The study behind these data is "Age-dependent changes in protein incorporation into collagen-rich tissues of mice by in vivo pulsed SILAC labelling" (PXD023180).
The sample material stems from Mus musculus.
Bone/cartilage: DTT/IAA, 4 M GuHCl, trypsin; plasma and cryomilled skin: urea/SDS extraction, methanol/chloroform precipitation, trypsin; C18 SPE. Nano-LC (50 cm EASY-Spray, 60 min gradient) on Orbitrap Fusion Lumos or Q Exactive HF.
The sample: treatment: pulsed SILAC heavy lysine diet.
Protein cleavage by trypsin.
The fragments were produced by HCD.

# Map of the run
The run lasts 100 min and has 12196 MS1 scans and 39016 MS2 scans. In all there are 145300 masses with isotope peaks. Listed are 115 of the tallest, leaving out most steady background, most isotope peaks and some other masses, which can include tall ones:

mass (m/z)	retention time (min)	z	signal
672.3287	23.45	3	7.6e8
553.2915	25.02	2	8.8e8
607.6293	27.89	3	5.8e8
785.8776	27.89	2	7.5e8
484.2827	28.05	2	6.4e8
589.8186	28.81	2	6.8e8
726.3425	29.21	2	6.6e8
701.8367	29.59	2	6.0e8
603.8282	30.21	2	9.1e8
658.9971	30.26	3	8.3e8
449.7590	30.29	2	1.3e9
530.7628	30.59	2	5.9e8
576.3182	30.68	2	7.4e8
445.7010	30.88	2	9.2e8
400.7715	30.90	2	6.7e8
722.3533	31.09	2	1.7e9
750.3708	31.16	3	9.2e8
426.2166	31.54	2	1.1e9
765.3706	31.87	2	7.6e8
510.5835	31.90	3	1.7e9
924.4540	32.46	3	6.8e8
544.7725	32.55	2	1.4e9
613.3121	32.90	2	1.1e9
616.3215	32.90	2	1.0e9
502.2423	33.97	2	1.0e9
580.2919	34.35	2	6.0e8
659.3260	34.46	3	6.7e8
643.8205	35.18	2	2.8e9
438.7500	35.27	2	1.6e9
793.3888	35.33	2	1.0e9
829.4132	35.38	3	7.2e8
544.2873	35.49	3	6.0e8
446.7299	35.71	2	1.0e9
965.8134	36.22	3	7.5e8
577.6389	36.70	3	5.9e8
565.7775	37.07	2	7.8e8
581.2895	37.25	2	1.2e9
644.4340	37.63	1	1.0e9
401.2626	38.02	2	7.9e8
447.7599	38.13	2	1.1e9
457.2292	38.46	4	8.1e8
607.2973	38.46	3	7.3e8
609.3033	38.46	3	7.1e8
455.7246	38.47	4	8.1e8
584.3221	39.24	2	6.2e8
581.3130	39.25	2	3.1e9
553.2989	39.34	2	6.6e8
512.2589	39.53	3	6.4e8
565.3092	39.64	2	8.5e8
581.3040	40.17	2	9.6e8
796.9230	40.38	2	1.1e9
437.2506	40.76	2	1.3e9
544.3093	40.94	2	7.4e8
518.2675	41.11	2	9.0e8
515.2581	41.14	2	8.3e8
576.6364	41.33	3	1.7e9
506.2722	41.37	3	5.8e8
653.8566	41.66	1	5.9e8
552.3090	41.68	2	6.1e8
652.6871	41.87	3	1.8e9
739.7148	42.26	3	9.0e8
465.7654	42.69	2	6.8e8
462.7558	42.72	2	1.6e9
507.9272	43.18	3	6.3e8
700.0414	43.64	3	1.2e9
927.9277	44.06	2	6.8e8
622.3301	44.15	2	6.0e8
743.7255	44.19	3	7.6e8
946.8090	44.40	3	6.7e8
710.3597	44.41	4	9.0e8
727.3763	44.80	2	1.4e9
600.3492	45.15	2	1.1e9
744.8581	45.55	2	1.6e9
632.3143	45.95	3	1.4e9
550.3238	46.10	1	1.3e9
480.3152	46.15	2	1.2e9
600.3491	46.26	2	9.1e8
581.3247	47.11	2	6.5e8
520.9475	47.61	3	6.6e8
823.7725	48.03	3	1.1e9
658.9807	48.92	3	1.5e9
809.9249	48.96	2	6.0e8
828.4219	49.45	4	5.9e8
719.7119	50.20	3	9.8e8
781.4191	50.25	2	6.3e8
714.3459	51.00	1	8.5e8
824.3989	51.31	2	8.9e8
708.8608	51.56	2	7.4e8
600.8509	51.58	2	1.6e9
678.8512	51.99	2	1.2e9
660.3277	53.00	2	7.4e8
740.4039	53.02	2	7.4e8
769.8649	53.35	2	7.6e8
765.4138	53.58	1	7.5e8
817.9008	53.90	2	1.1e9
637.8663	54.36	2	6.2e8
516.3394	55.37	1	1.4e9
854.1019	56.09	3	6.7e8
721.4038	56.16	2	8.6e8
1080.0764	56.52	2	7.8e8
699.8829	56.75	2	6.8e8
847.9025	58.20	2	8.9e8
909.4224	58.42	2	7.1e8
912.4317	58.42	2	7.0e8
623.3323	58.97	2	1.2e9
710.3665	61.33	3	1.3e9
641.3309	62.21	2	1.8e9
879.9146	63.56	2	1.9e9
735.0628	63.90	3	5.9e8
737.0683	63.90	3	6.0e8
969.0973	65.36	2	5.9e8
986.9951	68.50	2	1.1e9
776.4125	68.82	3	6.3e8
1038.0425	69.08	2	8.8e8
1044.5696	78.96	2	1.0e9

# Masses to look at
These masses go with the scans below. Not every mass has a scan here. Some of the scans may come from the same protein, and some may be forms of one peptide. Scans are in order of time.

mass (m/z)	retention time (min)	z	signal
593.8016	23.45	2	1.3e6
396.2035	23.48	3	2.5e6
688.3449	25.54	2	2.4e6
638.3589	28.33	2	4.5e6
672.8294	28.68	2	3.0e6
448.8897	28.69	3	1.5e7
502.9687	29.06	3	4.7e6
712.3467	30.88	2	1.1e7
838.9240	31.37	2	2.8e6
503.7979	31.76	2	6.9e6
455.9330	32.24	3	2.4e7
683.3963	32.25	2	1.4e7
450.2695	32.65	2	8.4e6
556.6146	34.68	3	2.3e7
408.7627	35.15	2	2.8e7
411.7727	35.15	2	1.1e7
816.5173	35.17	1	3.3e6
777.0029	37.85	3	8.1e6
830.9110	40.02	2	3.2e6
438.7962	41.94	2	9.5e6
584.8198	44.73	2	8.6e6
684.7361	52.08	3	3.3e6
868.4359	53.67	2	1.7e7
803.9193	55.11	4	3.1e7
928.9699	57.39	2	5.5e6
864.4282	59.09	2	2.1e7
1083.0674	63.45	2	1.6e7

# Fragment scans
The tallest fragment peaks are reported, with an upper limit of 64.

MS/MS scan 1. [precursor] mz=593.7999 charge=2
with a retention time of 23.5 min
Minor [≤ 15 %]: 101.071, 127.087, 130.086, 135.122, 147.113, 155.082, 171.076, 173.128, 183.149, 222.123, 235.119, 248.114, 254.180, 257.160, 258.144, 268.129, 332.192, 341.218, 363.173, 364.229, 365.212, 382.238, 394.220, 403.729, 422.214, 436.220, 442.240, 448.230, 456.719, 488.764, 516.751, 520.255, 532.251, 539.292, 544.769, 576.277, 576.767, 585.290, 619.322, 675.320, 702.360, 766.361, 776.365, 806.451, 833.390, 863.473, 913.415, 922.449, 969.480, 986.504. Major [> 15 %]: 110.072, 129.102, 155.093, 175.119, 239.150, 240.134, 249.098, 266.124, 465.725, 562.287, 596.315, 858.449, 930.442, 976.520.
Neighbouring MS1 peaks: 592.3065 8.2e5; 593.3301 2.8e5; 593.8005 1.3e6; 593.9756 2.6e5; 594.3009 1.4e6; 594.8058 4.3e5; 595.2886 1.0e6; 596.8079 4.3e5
Annotation: 175.12: y1, 675.32: y5, 776.37: y6, 833.39: y7, 930.44: y8, 465.73: y8++, 257.16: b2, 913.42: y8-NH3, 456.72: y8-H2O++, 239.15: b2-H2O, 240.13: b2-NH3, 101.07: a1, 585.29: precursor-NH3++
Assignment: QKPGTAQWDR
Assignment confidence: 0.99
Protein: Titin (Ttn, A2ASS6)

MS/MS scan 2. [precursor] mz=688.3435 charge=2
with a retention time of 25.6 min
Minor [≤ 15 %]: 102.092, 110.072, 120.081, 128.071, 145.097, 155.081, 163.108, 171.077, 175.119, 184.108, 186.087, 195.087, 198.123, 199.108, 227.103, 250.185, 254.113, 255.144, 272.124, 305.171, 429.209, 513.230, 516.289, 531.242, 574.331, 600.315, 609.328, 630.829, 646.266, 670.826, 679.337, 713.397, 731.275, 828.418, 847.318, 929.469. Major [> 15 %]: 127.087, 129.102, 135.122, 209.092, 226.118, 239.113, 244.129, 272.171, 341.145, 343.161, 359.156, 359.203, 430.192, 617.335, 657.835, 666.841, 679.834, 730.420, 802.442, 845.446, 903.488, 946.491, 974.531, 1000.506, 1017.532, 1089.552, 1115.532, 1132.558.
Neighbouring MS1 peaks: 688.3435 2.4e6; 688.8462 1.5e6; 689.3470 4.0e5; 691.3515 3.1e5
Annotation: 175.12: y1, 272.17: y2, 359.20: y3, 516.29: y4, 617.34: y5, 730.42: y6, 845.45: y7, 946.49: y8, 1017.53: y9, 1132.56: y10, 630.83: y11++, 244.13: b2, 359.16: b3, 430.19: b4, 531.24: b5, 646.27: b6, 255.14: y2-NH3, 600.32: y5-NH3, 713.40: y6-NH3, 828.42: y7-NH3, 929.47: y8-NH3, 1000.51: y9-NH3, 1115.53: y10-NH3, 226.12: b2-H2O, 227.10: b2-NH3, 341.15: b3-H2O, 513.23: b5-H2O, 679.34: precursor-H2O++, 679.83: precursor-NH3++
Assignment: DKDATDLTR(+0.98)SPR
Assignment confidence: 0.90
Protein: Titin (Ttn, A2ASS6)

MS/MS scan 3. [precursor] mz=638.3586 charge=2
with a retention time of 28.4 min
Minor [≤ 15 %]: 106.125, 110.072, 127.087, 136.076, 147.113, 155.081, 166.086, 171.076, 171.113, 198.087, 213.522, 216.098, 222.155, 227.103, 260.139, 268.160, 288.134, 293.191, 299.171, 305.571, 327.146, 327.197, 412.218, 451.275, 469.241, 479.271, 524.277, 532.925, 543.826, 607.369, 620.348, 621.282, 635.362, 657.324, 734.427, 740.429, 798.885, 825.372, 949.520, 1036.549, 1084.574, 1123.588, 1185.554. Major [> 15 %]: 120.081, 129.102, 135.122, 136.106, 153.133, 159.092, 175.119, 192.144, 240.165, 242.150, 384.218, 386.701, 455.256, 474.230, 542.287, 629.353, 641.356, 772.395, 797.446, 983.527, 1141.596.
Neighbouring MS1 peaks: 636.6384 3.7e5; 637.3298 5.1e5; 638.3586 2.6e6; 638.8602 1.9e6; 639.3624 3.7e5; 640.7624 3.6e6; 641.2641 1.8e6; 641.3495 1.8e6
Annotation: 153.13: y1, 240.17: y2, 327.20: y3, 384.22: y4, 455.26: y5, 542.29: y6, 641.36: y7, 740.43: y8, 797.45: y9, 983.53: y10, 1084.57: y11, 1141.60: y12, 192.14: b2, 293.19: b3, 479.27: b4, 635.36: b6, 734.43: b7, 949.52: b10, 1036.55: b11, 1123.59: b12, 135.12: y1-H2O, 136.11: y1-NH3, 222.16: y2-H2O, 524.28: y6-H2O, 175.12: b2-NH3, 451.28: a4, 607.37: a6, 629.35: precursor-H2O++, 198.09: int SAG-H2O, 216.10: int SAG, 260.14: int TW-CO, 288.13: int TW, 159.09: immonium W
Assignment: K(+6.02)GTWGVVSAGSSK(+6.02)
Assignment confidence: 0.99
Protein: Titin (Ttn, A2ASS6)

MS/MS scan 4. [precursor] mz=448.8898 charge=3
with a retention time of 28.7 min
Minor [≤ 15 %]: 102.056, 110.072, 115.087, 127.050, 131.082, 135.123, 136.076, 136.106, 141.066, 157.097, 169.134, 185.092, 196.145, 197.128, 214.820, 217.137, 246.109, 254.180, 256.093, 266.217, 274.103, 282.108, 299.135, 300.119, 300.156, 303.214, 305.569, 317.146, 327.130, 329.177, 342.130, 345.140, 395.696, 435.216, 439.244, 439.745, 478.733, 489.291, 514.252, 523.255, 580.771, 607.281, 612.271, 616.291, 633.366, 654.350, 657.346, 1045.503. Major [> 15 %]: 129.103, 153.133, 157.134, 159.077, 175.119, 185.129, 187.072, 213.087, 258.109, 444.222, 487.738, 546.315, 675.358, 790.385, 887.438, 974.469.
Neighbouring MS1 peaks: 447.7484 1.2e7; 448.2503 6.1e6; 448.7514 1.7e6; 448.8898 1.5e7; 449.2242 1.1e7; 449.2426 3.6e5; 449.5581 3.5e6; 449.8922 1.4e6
Annotation: 175.12: y1, 303.21: y2, 489.29: y3, 546.32: y4, 675.36: y5, 790.39: y6, 395.70: y6++, 887.44: y7, 444.22: y7++, 974.47: y8, 487.74: y8++, 1045.50: y9, 523.26: y9++, 580.77: y10++, 616.29: y11++, 185.13: b2, 300.16: b3, 657.35: y5-H2O, 329.18: y5-H2O++, 435.22: y7-H2O++, 478.73: y8-H2O++, 514.25: y9-H2O++, 607.28: y11-H2O++, 157.13: a2, 131.08: int AS-CO, 141.07: int AS-H2O, 157.10: int SP-CO, 159.08: int AS, 185.09: int SP, 187.07: int AD, 213.09: int PD, 256.09: int DAS-H2O, 258.11: int ADA, 274.10: int DAS, 282.11: int SPD-H2O, 300.12: int SPD, 342.13: int PDE, 345.14: int ADAS, 102.06: immonium E
Assignment: IADASPDEGWKR
Assignment confidence: 0.99
Protein: Titin (Ttn, A2ASS6)

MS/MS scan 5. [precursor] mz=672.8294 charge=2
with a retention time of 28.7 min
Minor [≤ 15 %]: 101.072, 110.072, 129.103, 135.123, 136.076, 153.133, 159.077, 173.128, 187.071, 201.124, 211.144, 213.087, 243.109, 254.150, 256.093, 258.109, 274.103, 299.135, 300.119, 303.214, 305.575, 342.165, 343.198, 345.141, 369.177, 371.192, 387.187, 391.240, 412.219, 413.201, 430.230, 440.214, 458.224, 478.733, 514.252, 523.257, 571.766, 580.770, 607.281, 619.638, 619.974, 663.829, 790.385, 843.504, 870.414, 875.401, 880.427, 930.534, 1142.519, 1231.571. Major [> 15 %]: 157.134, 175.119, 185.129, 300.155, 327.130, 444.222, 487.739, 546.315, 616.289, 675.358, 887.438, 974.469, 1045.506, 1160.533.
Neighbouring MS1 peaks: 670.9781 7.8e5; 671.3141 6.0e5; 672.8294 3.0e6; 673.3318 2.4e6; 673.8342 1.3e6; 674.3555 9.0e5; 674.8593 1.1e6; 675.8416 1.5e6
Same neutral mass as scan 4, in a different charge state and at about the same time. The peaks in common include that scan's y7, y7++, y8, y8++, y9, y9++, y10++ and y11++.
Annotation: 175.12: y1, 303.21: y2, 546.32: y4, 675.36: y5, 790.39: y6, 887.44: y7, 444.22: y7++, 974.47: y8, 487.74: y8++, 1045.51: y9, 523.26: y9++, 1160.53: y10, 580.77: y10++, 1231.57: y11, 616.29: y11++, 185.13: b2, 300.16: b3, 371.19: b4, 458.22: b5, 387.19: y6-NH3++, 870.41: y7-NH3, 478.73: y8-H2O++, 514.25: y9-H2O++, 1142.52: y10-H2O, 571.77: y10-H2O++, 607.28: y11-H2O++, 440.21: b5-H2O, 157.13: a2, 343.20: a4, 430.23: a5, 663.83: precursor-H2O++, 159.08: int AS, 187.07: int AD, 213.09: int PD, 256.09: int DAS-H2O, 258.11: int ADA, 274.10: int DAS, 300.12: int SPD, 345.14: int ADAS
Assignment: IADASPDEGWKR
Assignment confidence: 0.99
Protein: Titin (Ttn, A2ASS6)

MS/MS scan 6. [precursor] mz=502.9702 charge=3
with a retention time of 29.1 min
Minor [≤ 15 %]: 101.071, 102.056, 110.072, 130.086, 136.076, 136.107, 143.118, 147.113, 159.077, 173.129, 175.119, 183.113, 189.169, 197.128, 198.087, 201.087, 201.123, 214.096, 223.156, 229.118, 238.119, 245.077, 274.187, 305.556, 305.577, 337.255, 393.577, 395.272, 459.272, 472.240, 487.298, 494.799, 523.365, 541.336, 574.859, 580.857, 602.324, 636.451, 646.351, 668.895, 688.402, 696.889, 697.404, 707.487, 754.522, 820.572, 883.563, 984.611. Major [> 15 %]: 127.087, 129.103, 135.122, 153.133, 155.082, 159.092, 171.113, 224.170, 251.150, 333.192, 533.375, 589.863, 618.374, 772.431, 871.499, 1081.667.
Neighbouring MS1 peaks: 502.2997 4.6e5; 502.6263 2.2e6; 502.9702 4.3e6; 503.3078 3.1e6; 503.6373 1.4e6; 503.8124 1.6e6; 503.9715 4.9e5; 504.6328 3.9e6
Annotation: 153.13: y1, 224.17: y2, 337.26: y3, 533.38: y5, 754.52: y7, 883.56: y8, 984.61: y9, 1081.67: y10, 541.34: y10++, 589.86: y11++, 618.37: y12++, 668.90: y13++, 697.40: y14++, 171.11: b2, 135.12: y1-H2O, 136.11: y1-NH3, 580.86: y11-H2O++, 688.40: y14-H2O++, 143.12: a2, 646.35: int PPTESK(+6.02), 102.06: immonium E
Assignment: IGTGPPTESK(+6.02)PVIAK(+6.02)
Assignment confidence: 0.99
Protein: Titin (Ttn, A2ASS6)

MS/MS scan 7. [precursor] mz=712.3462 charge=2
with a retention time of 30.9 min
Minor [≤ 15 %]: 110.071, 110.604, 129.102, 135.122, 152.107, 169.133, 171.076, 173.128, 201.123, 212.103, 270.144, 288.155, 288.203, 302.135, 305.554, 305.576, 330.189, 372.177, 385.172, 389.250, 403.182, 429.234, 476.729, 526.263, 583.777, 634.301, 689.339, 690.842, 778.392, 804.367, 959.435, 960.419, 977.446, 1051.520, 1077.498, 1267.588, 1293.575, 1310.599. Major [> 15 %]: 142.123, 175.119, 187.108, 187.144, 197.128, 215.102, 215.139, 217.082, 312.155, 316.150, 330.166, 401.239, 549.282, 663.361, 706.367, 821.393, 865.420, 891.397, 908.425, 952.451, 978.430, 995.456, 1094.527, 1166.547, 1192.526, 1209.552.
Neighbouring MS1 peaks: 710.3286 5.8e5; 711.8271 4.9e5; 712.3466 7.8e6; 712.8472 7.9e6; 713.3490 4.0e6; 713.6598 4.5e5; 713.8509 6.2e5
Annotation: 175.12: y1, 288.20: y2, 389.25: y3, 549.28: y4, 706.37: y5, 821.39: y6, 908.43: y7, 995.46: y8, 1094.53: y9, 1209.55: y10, 1310.60: y11, 215.14: b2, 330.17: b3, 429.23: b4, 689.34: y5-NH3, 804.37: y6-NH3, 891.40: y7-NH3, 977.45: y8-H2O, 978.43: y8-NH3, 1077.50: y9-NH3, 1192.53: y10-NH3, 1293.58: y11-NH3, 197.13: b2-H2O, 312.16: b3-H2O, 187.14: a2, 401.24: a4, 187.11: int VS, 215.10: int DV, 217.08: int TD, 302.14: int DVS, 316.15: int TDV, 403.18: int TDVS
Assignment: ITDVSSDR(+0.98)C(+57.02)TIR
Assignment confidence: 0.90
Protein: Titin (Ttn, A2ASS6)

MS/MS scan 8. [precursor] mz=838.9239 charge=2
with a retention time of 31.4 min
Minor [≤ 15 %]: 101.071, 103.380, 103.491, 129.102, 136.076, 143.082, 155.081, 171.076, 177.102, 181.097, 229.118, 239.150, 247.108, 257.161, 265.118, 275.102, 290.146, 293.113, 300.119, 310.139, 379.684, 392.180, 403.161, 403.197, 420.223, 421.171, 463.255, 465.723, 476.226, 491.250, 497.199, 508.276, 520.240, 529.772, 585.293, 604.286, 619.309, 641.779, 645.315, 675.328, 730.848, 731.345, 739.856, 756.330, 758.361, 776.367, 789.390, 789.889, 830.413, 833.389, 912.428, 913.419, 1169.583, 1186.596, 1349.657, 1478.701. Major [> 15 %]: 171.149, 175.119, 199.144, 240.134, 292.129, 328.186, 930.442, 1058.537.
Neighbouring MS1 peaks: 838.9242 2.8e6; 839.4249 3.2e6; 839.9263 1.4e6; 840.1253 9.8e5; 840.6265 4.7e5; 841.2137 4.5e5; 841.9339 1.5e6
Against scan 1, the neutral mass is about 490.25 Da heavier. The peaks in common include scan 1's y1, y6, y7, y8 and y8++.
Annotation: 175.12: y1, 290.15: y2, 476.23: y3, 604.29: y4, 776.37: y6, 833.39: y7, 930.44: y8, 465.72: y8++, 1058.54: y9, 529.77: y9++, 1186.60: y10, 1349.66: y11, 1478.70: y12, 739.86: y12++, 789.39: y13++, 199.14: b2, 328.19: b3, 491.25: b4, 619.31: b5, 758.36: y6-H2O, 912.43: y8-H2O, 913.42: y8-NH3, 585.29: y10-NH3++, 730.85: y12-H2O++, 731.35: y12-NH3++, 171.15: a2, 463.26: a4, 830.41: precursor-NH3++, 155.08: int PG, 229.12: int VE, 257.16: int QK, 265.12: int EY-CO, 275.10: int EY-H2O, 292.13: int YQ, 293.11: int EY, 392.18: int VEY, 403.16: int EYQ-H2O, 420.22: int YQK, 421.17: int EYQ, 520.24: int VEYQ, 101.07: immonium Q, 136.08: immonium Y, 789.89: y13++ iso1
Assignment: VVEYQKPGTAQWDR
Assignment confidence: 0.99
Protein: Titin (Ttn, A2ASS6)

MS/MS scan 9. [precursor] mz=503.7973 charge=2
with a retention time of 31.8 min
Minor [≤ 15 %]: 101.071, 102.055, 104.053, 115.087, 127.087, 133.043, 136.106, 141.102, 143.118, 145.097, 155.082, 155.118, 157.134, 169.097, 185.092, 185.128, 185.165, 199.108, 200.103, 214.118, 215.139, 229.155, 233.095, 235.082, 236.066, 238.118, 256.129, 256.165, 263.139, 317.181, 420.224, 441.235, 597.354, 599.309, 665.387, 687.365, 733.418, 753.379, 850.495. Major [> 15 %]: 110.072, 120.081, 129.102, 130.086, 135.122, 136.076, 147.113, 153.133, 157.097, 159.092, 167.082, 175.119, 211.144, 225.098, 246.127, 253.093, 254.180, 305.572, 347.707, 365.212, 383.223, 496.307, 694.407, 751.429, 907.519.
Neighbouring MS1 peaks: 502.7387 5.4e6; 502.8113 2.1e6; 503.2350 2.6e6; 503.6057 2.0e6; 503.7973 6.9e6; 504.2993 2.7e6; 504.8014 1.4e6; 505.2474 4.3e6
Annotation: 153.13: y1, 254.18: y2, 383.22: y3, 496.31: y4, 597.35: y5, 694.41: y6, 347.71: y6++, 751.43: y7, 850.50: y8, 907.52: y9, 157.10: b2, 256.17: b3, 135.12: y1-H2O, 136.11: y1-NH3, 365.21: y3-H2O, 733.42: y7-H2O, 129.10: a2, 127.09: int GP-CO, 155.08: int GP, 199.11: int PT, 214.12: int GVG, 215.14: int TI, 238.12: int GPT-H2O, 256.13: int GPT, 441.24: int PTIE, 102.06: immonium E
Assignment: VGVGPTIETK(+6.02)
Assignment confidence: 0.99
Protein: Titin (Ttn, A2ASS6)

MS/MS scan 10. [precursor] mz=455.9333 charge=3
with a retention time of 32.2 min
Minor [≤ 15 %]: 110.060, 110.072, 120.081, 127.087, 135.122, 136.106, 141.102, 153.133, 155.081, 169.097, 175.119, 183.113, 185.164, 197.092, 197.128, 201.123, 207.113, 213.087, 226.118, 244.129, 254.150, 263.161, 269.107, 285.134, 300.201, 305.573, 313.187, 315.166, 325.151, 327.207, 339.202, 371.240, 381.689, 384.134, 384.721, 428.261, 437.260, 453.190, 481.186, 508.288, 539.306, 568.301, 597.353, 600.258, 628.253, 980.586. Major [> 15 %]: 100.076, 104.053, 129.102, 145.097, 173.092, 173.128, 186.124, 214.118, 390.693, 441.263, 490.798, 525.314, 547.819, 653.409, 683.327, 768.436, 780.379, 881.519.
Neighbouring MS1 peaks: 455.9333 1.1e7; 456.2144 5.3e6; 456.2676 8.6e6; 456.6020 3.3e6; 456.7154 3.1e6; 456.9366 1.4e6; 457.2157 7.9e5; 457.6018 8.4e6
Annotation: 175.12: y1, 371.24: y3, 186.12: y3++, 428.26: y4, 525.31: y5, 263.16: y5++, 653.41: y6, 327.21: y6++, 768.44: y7, 384.72: y7++, 881.52: y8, 441.26: y8++, 980.59: y9, 490.80: y9++, 547.82: y10++, 597.35: y11++, 173.09: b2, 508.29: y5-NH3, 539.31: y10-NH3++, 155.08: b2-H2O, 254.15: b3-H2O, 145.10: a2, 173.13: int TV-CO, 183.11: int TV-H2O, 197.13: int PV, 201.12: int TV, 214.12: int VN, 244.13: int DK, 313.19: int VNV, 315.17: int TVN
Assignment: ATVNVLDKPGPVR
Assignment confidence: 0.99
Protein: Titin (Ttn, A2ASS6)

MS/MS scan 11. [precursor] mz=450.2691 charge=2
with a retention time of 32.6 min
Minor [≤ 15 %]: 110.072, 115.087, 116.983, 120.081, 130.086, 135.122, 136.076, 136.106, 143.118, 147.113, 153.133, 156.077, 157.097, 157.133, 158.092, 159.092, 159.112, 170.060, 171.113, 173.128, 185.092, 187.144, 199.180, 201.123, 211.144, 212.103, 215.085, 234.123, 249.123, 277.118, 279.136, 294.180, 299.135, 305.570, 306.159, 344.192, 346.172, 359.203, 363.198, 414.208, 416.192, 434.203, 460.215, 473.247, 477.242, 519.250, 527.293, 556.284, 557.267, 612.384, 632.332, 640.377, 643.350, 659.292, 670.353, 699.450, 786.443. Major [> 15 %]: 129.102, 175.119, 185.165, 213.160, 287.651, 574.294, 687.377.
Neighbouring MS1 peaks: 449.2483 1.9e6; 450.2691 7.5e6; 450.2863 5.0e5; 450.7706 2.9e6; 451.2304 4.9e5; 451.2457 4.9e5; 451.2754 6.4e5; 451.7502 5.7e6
Annotation: 175.12: y1, 363.20: y3, 477.24: y4, 574.29: y5, 287.65: y5++, 687.38: y6, 344.19: y6++, 786.44: y7, 213.16: b2, 158.09: y1-NH3, 346.17: y3-NH3, 460.22: y4-NH3, 556.28: y5-H2O, 557.27: y5-NH3, 279.14: y5-NH3++, 670.35: y6-NH3, 185.17: a2, 211.14: int IP, 212.10: int PN, 299.14: int PNS
Assignment: LVIPNSTR
Assignment confidence: 0.99
Protein: Titin (Ttn, A2ASS6)

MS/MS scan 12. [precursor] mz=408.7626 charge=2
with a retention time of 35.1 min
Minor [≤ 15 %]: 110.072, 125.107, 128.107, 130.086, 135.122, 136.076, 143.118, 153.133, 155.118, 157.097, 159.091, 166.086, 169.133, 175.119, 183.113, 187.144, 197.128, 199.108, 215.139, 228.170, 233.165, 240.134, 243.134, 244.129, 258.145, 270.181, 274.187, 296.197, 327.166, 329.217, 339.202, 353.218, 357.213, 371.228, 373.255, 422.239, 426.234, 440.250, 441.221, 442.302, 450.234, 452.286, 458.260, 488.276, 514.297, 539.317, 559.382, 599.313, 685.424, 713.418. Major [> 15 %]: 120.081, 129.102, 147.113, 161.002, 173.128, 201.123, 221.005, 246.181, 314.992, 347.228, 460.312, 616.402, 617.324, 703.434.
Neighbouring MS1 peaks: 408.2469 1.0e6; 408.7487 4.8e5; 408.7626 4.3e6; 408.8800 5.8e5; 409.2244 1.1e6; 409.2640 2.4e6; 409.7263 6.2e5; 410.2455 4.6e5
Annotation: 147.11: y1, 246.18: y2, 347.23: y3, 460.31: y4, 559.38: y5, 616.40: y6, 703.43: y7, 201.12: b2, 258.15: b3, 357.21: b4, 129.10: y1-H2O, 130.09: y1-NH3, 228.17: y2-H2O, 329.22: y3-H2O, 442.30: y4-H2O, 685.42: y7-H2O, 183.11: b2-H2O, 240.13: b3-H2O, 339.20: b4-H2O, 452.29: b5-H2O, 173.13: a2, 157.10: int GV, 187.14: int LT-CO, 197.13: int LT-H2O, 215.14: int LT, 244.13: int SGV, 270.18: int GVL, 371.23: int GVLT
Assignment: LSGVLTVK
Assignment confidence: 0.99
Protein: Titin (Ttn, A2ASS6)

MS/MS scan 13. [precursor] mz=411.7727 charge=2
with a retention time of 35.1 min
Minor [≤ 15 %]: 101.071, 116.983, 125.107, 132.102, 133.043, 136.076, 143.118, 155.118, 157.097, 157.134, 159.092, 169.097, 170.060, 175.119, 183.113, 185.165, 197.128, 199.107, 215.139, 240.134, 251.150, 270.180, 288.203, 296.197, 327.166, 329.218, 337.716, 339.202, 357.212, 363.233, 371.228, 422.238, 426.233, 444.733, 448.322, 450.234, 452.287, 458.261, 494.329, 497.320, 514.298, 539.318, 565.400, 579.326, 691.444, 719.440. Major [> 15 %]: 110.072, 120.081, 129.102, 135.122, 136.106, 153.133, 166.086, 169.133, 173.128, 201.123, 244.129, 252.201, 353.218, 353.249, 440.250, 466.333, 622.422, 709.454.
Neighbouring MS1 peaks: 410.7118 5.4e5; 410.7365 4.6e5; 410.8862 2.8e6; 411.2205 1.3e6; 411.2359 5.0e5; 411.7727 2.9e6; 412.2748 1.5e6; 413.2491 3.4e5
Relative to scan 12, this peptide measures about 6.02 Da heavier. Recurring here: that scan's b2 and b4. Moved by the same mass: that scan's y1 to 153.13, y2 to 252.20, y3 to 353.25, y4 to 466.33, y5 to 565.40.
Annotation: 153.13: y1, 252.20: y2, 353.25: y3, 466.33: y4, 565.40: y5, 622.42: y6, 709.45: y7, 201.12: b2, 357.21: b4, 135.12: y1-H2O, 136.11: y1-NH3, 448.32: y4-H2O, 691.44: y7-H2O, 183.11: b2-H2O, 240.13: b3-H2O, 339.20: b4-H2O, 452.29: b5-H2O, 173.13: a2, 329.22: a4, 129.10: int GV-CO, 157.10: int GV, 197.13: int LT-H2O, 215.14: int LT, 244.13: int SGV, 270.18: int GVL, 371.23: int GVLT
Assignment: LSGVLTVK(+6.02)
Assignment confidence: 0.99
Protein: Titin (Ttn, A2ASS6)

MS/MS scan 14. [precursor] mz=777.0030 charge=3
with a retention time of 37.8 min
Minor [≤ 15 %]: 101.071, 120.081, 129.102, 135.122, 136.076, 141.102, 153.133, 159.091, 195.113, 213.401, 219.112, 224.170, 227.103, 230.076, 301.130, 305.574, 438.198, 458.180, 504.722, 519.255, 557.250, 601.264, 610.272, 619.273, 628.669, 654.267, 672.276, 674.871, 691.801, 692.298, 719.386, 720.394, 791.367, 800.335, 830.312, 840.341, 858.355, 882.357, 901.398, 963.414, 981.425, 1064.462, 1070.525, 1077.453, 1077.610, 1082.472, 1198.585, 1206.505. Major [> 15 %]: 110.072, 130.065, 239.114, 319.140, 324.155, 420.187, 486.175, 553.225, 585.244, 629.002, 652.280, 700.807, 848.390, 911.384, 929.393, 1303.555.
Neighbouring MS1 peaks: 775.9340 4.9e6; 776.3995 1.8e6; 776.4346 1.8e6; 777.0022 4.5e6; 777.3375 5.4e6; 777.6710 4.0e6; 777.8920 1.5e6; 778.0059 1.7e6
Annotation: 319.14: y2, 420.19: y3, 519.26: y4, 791.37: y7, 848.39: y8, 963.41: y9, 1077.45: y10, 1206.51: y11, 1303.56: y12, 652.28: y12++, 700.81: y13++, 486.18: b4, 585.24: b5, 672.28: b6, 858.36: b7, 929.39: b8, 301.13: y2-H2O, 691.80: y13-H2O++, 692.30: y13-NH3++, 654.27: b6-H2O, 840.34: b7-H2O, 911.38: b8-H2O, 504.72: b9-H2O++, 458.18: a4, 557.25: a5, 901.40: a8, 195.11: int PP, 227.10: int PE, 230.08: int ND, 239.11: int TH, 324.16: int PPE, 438.20: int PPEN, 553.23: int PPEND, 101.07: immonium Q, 110.07: immonium H, 136.08: immonium Y, 159.09: immonium W
Assignment: TSC(+57.02)HVSWAPPENDGGSQVTHY
Assignment confidence: 0.99
Protein: Titin (Ttn, A2ASS6)

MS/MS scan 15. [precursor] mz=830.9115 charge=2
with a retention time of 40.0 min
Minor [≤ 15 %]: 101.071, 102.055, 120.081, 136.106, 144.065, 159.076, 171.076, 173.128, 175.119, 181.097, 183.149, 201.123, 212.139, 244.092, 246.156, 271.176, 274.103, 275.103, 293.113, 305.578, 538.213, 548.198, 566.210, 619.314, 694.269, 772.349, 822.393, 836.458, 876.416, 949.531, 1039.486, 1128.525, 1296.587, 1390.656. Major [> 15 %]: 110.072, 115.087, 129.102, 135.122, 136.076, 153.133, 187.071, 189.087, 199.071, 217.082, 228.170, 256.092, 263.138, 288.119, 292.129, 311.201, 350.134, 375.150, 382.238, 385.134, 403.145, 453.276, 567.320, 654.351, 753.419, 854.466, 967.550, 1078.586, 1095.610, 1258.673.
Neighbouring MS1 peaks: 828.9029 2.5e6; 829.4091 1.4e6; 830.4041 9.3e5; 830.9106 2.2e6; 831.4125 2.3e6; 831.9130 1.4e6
Annotation: 153.13: y1, 311.20: y3, 382.24: y4, 453.28: y5, 567.32: y6, 654.35: y7, 753.42: y8, 854.47: y9, 967.55: y10, 1095.61: y11, 1258.67: y12, 217.08: b2, 274.10: b3, 403.15: b4, 566.21: b5, 694.27: b6, 135.12: y1-H2O, 136.11: y1-NH3, 836.46: y9-H2O, 949.53: y10-H2O, 1078.59: y11-NH3, 199.07: b2-H2O, 256.09: b3-H2O, 385.13: b4-H2O, 548.20: b5-H2O, 189.09: a2, 375.15: a4, 538.21: a5, 822.39: precursor-NH3++, 159.08: int TG, 173.13: int TV-CO, 187.07: int GE, 201.12: int TV, 275.10: int EY-H2O, 288.12: int TGE, 292.13: int YQ, 293.11: int EY, 350.13: int GEY, 101.07: immonium Q, 102.06: immonium E, 136.08: immonium Y
Assignment: DTGEYQLTVSNAAGTK(+6.02)
Assignment confidence: 0.99
Protein: Titin (Ttn, A2ASS6)

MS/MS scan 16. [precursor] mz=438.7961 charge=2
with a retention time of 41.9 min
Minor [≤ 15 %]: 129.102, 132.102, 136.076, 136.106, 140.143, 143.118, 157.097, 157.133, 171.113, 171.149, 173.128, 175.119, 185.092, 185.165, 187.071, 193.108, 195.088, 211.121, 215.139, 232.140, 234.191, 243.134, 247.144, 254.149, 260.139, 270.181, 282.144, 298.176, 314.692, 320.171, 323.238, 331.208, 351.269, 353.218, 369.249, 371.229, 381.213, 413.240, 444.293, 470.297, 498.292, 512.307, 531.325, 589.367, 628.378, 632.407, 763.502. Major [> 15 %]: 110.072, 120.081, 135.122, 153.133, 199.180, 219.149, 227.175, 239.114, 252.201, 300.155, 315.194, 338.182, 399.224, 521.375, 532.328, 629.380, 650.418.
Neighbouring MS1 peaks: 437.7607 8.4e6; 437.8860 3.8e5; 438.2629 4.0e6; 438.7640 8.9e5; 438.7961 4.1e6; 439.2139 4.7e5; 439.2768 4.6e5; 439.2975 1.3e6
Annotation: 153.13: y1, 252.20: y2, 351.27: y3, 521.38: y5, 650.42: y6, 763.50: y7, 227.18: b2, 413.24: b4, 135.12: y1-H2O, 136.11: y1-NH3, 234.19: y2-H2O, 632.41: y6-H2O, 199.18: a2, 270.18: int GLV, 282.14: int IEG-H2O, 300.16: int IEG, 369.25: int GLVV, 399.22: int EGLV
Assignment: LIEGLVVK(+6.02)
Assignment confidence: 0.99
Protein: Titin (Ttn, A2ASS6)

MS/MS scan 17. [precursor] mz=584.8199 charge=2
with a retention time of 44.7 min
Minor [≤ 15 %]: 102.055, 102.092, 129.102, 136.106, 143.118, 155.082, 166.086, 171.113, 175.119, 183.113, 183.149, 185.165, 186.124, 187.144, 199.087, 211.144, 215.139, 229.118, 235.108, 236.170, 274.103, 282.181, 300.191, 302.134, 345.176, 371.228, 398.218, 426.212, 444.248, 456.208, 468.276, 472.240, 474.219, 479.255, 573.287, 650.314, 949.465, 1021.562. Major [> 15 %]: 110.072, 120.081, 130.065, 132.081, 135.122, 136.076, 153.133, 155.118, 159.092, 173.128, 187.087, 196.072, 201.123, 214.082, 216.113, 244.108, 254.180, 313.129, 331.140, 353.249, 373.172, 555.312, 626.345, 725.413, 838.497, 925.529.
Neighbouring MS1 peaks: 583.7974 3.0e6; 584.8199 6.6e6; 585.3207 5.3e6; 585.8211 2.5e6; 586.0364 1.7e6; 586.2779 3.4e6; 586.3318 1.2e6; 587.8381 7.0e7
Annotation: 153.13: y1, 254.18: y2, 353.25: y3, 468.28: y4, 555.31: y5, 626.35: y6, 725.41: y7, 838.50: y8, 925.53: y9, 244.11: b2, 331.14: b3, 135.12: y1-H2O, 136.11: y1-NH3, 236.17: y2-H2O, 313.13: b3-H2O, 426.21: b4-H2O, 216.11: a2, 143.12: int VA-CO, 171.11: int VA, 173.13: int SI-CO, 183.11: int SI-H2O, 201.12: int SI, 274.10: int ASD, 282.18: int SIV-H2O, 300.19: int SIV, 302.13: int SDV, 371.23: int SIVA, 373.17: int VASD, 159.09: immonium W
Assignment: GWSIVASDVTK(+6.02)
Assignment confidence: 0.99
Protein: Titin (Ttn, A2ASS6)

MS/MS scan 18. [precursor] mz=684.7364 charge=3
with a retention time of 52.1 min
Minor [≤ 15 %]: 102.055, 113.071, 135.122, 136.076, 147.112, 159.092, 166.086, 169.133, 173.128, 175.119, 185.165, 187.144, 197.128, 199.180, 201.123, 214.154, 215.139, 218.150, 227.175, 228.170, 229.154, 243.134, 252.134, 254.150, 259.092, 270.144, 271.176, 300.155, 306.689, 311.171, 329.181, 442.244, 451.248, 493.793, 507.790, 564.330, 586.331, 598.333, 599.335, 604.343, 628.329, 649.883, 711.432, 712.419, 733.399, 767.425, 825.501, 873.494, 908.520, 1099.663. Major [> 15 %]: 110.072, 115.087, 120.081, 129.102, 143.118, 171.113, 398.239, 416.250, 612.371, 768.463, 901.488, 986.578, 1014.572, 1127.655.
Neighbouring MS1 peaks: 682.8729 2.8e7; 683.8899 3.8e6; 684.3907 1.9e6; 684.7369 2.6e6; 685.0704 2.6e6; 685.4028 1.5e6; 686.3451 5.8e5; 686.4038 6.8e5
Annotation: 147.11: y1, 218.15: y2, 416.25: y4, 612.37: y6, 306.69: y6++, 768.46: y8, 586.33: b6, 733.40: b7, 901.49: b9, 451.25: b9++, 1014.57: b10, 507.79: b10++, 1127.66: b11, 564.33: b11++, 129.10: y1-H2O, 201.12: y2-NH3, 398.24: y4-H2O, 442.24: b9-H2O++, 873.49: a9, 986.58: a10, 1099.66: a11, 169.13: int VP-CO, 197.13: int VP, 199.18: int II-CO, 227.18: int II, 252.13: int PTA-H2O, 254.15: int GVP, 270.14: int PTA, 120.08: immonium F
Assignment: AGTTVRFPAIIRGVPVPTAK picked at isotope +1
Assignment confidence: 0.90
Protein: Titin (Ttn, A2ASS6)

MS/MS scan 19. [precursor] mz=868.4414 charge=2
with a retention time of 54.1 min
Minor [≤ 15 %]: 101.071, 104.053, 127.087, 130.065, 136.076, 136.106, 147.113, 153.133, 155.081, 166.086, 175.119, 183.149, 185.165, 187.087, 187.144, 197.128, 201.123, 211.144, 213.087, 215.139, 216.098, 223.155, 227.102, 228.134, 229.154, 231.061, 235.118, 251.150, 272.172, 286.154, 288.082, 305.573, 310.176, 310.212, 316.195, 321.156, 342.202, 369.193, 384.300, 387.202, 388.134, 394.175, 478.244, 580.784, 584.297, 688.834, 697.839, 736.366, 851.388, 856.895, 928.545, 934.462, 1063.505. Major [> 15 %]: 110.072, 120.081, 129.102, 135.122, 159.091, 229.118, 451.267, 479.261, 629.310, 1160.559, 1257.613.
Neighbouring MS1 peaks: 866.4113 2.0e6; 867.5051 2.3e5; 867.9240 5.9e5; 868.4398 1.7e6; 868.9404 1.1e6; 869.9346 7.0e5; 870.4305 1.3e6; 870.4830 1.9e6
Annotation: 175.12: y1, 478.24: y4, 934.46: y8, 1063.51: y9, 1160.56: y10, 580.78: y10++, 1257.61: y11, 629.31: y11++, 697.84: y12++, 229.12: b2, 342.20: b3, 479.26: b4, 688.83: y12-H2O++, 201.12: a2, 451.27: a4, 223.16: int LH-CO, 227.10: int PE, 235.12: int HP, 251.15: int LH, 110.07: immonium H
Assignment: DILHPPEVELDVTCR
Assignment confidence: 0.99
Protein: Titin (Ttn, A2ASS6)

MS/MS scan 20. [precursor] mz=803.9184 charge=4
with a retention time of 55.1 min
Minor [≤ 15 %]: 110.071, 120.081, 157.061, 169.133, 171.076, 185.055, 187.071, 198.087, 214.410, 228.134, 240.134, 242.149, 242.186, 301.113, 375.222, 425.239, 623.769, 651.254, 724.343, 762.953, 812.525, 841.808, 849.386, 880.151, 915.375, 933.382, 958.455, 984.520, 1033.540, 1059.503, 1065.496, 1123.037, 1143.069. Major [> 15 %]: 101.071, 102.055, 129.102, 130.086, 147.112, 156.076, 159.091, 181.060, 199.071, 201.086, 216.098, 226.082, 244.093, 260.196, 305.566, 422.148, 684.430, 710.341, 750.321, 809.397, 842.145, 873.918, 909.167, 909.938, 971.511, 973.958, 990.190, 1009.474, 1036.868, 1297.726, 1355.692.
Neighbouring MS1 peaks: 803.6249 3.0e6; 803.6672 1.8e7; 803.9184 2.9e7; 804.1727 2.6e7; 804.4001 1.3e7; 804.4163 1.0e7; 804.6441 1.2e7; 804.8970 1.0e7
Annotation: 147.11: y1, 260.20: y2, 375.22: y3, 684.43: y6, 812.53: y7, 1297.73: y11, 762.95: y13++, 841.81: y21+++, 880.15: y22+++, 909.17: y23+++, 990.19: y26+++, 244.09: b2, 301.11: b3, 129.10: y1-H2O, 130.09: y1-NH3, 242.19: y2-H2O, 226.08: b2-H2O, 216.10: a2, 187.07: int EG, 242.15: int LQ, 425.24: int PVLD, 101.07: immonium Q, 102.06: immonium E, 159.09: immonium W, 842.15: y21+++ iso1
Assignment: NEGGESDWVRTEEVVVKEDLQKPVLDLK picked at isotope +1
Assignment confidence: 0.90
Protein: Titin (Ttn, A2ASS6)

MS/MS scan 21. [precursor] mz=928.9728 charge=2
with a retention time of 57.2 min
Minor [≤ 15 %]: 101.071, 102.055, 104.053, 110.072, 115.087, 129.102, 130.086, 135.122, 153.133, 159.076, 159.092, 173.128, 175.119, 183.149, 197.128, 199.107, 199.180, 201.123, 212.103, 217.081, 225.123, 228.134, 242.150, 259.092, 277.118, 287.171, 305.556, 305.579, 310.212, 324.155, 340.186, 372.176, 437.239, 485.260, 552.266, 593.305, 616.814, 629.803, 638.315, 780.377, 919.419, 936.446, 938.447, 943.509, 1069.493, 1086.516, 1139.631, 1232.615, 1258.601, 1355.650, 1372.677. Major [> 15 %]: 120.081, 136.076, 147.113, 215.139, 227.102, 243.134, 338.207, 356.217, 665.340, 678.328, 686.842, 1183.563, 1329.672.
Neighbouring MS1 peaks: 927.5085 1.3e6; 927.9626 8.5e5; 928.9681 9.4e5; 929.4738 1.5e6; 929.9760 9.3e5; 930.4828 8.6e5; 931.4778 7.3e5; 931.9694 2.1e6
Annotation: 147.11: y1, 593.31: y5, 936.45: y8, 638.32: y11++, 1372.68: y12, 686.84: y12++, 243.13: b2, 356.22: b3, 485.26: b4, 129.10: y1-H2O, 130.09: y1-NH3, 287.17: y2-NH3, 919.42: y8-NH3, 1258.60: y11-NH3, 629.80: y11-NH3++, 1355.65: y12-NH3, 678.33: y12-NH3++, 225.12: b2-H2O, 338.21: b3-H2O, 102.06: a1, 215.14: a2, 159.08: int AS, 199.11: int EP-CO, 227.10: int EP, 324.16: int EPP, 340.19: int LEP, 437.24: int LEPP, 552.27: int PPEID, 104.05: immonium M
Assignment: EILEPPEIDLDASMR(+0.98)K
Assignment confidence: 0.40
Protein: Titin (Ttn, A2ASS6), if the peptide is right

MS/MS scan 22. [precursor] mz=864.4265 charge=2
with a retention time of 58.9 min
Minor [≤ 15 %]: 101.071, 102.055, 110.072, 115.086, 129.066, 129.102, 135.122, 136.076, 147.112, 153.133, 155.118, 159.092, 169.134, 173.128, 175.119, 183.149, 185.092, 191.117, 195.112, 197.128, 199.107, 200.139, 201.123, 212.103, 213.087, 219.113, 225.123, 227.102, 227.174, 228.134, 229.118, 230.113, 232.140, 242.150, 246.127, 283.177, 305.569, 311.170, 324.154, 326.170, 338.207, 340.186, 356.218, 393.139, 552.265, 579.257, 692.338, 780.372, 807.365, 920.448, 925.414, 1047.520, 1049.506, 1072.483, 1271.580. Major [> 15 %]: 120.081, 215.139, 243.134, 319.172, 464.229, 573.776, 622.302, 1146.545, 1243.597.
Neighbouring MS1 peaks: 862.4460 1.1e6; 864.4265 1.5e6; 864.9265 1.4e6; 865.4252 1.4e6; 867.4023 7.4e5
Annotation: 175.12: y1, 464.23: y4, 579.26: y5, 692.34: y6, 807.37: y7, 920.45: y8, 1146.55: y10, 573.78: y10++, 1243.60: y11, 622.30: y11++, 243.13: b2, 356.22: b3, 225.12: b2-H2O, 338.21: b3-H2O, 102.06: a1, 215.14: a2, 195.11: int PP, 199.11: int EP-CO, 201.12: int ID-CO, 227.10: int EP, 227.17: int IL, 229.12: int ID, 324.15: int EPP, 340.19: int LEP, 552.27: int PPEID
Assignment: EILEPPEIDLDASMR
Assignment confidence: 0.99
Protein: Titin (Ttn, A2ASS6)

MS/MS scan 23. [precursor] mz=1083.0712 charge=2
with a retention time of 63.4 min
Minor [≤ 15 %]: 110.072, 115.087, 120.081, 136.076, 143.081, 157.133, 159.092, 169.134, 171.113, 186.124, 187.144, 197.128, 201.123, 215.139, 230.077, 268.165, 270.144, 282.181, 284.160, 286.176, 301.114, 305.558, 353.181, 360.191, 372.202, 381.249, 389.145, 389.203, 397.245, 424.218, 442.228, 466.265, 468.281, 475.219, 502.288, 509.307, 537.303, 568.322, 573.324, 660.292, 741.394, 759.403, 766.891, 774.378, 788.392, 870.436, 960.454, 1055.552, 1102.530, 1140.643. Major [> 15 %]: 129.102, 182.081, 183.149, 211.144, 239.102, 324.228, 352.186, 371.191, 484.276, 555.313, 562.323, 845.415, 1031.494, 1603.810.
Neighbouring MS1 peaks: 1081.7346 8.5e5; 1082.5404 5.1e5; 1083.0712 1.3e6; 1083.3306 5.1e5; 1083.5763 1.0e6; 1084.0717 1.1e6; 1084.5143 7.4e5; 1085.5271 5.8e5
Annotation: 182.08: y1, 239.10: y2, 352.19: y3, 562.32: y5, 389.20: b4, 502.29: b5, 573.32: b6, 759.40: b7, 1140.64: b11, 766.89: b15++, 1603.81: b16, 788.39: y15-NH3++, 270.14: b3-H2O, 371.19: b4-H2O, 484.28: b5-H2O, 555.31: b6-H2O, 741.39: b7-H2O, 230.08: int DGG, 268.17: int TLA-H2O, 282.18: int API, 286.18: int TLA, 301.11: int DGGA, 324.23: int PII, 360.19: int PVY, 372.20: int WGK, 381.25: int PIIG, 475.22: int PVYD, 136.08: immonium Y, 159.09: immonium W
Assignment: SSITLAWGKPVYDGGAPIIGY
Assignment confidence: 0.99
Protein: Titin (Ttn, A2ASS6)

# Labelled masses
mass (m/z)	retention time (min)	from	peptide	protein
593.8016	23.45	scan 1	QKPGTAQWDR	Ttn
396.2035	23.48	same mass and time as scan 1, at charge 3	QKPGTAQWDR	Ttn
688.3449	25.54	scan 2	DKDATDLTR(+0.98)SPR	Ttn
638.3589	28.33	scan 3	K(+6.02)GTWGVVSAGSSK(+6.02)	Ttn
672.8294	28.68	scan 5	IADASPDEGWKR	Ttn
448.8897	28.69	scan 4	IADASPDEGWKR	Ttn
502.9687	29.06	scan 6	IGTGPPTESK(+6.02)PVIAK(+6.02)	Ttn
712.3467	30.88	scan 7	ITDVSSDR(+0.98)C(+57.02)TIR	Ttn
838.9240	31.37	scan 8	VVEYQKPGTAQWDR	Ttn
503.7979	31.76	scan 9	VGVGPTIETK(+6.02)	Ttn
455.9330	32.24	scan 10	ATVNVLDKPGPVR	Ttn
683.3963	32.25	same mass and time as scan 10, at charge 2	ATVNVLDKPGPVR	Ttn
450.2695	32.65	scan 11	LVIPNSTR	Ttn
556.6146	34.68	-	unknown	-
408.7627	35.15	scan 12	LSGVLTVK	Ttn
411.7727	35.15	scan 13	LSGVLTVK(+6.02)	Ttn
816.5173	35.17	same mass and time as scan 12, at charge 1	LSGVLTVK	Ttn
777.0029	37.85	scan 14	TSC(+57.02)HVSWAPPENDGGSQVTHY	Ttn
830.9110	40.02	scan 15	DTGEYQLTVSNAAGTK(+6.02)	Ttn
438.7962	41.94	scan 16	LIEGLVVK(+6.02)	Ttn
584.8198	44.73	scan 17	GWSIVASDVTK(+6.02)	Ttn
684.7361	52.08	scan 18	AGTTVRFPAIIRGVPVPTAK picked at isotope +1	Ttn
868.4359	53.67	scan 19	DILHPPEVELDVTCR	Ttn
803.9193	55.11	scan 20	NEGGESDWVRTEEVVVKEDLQKPVLDLK picked at isotope +1	Ttn
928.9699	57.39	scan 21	EILEPPEIDLDASMR(+0.98)K (only a guess)	Ttn, if the peptide is right
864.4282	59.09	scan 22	EILEPPEIDLDASMR	Ttn
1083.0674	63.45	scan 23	SSITLAWGKPVYDGGAPIIGY	Ttn

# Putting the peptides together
- Scans 1, 2, 3, 4, 5, 6, 7, 8, 9, 10, 11, 12, 13, 14, 15, 16, 17, 18, 19, 20, 22 and 23: 20 peptides of Titin (Ttn, A2ASS6). These scans cover residues 19305-19332, 19366-19381, 19437-19449, 19628-19641, 19690-19704, 19836-19846, 19869-19878, 19968-20003, 20027-20038, 20078-20090, 20094-20105, 20165-20179, 20300-20320, 20328-20339, 20388-20402, 20452-20459 and 20502-20522 of its 35213 residues. Scan 21 may belong here too.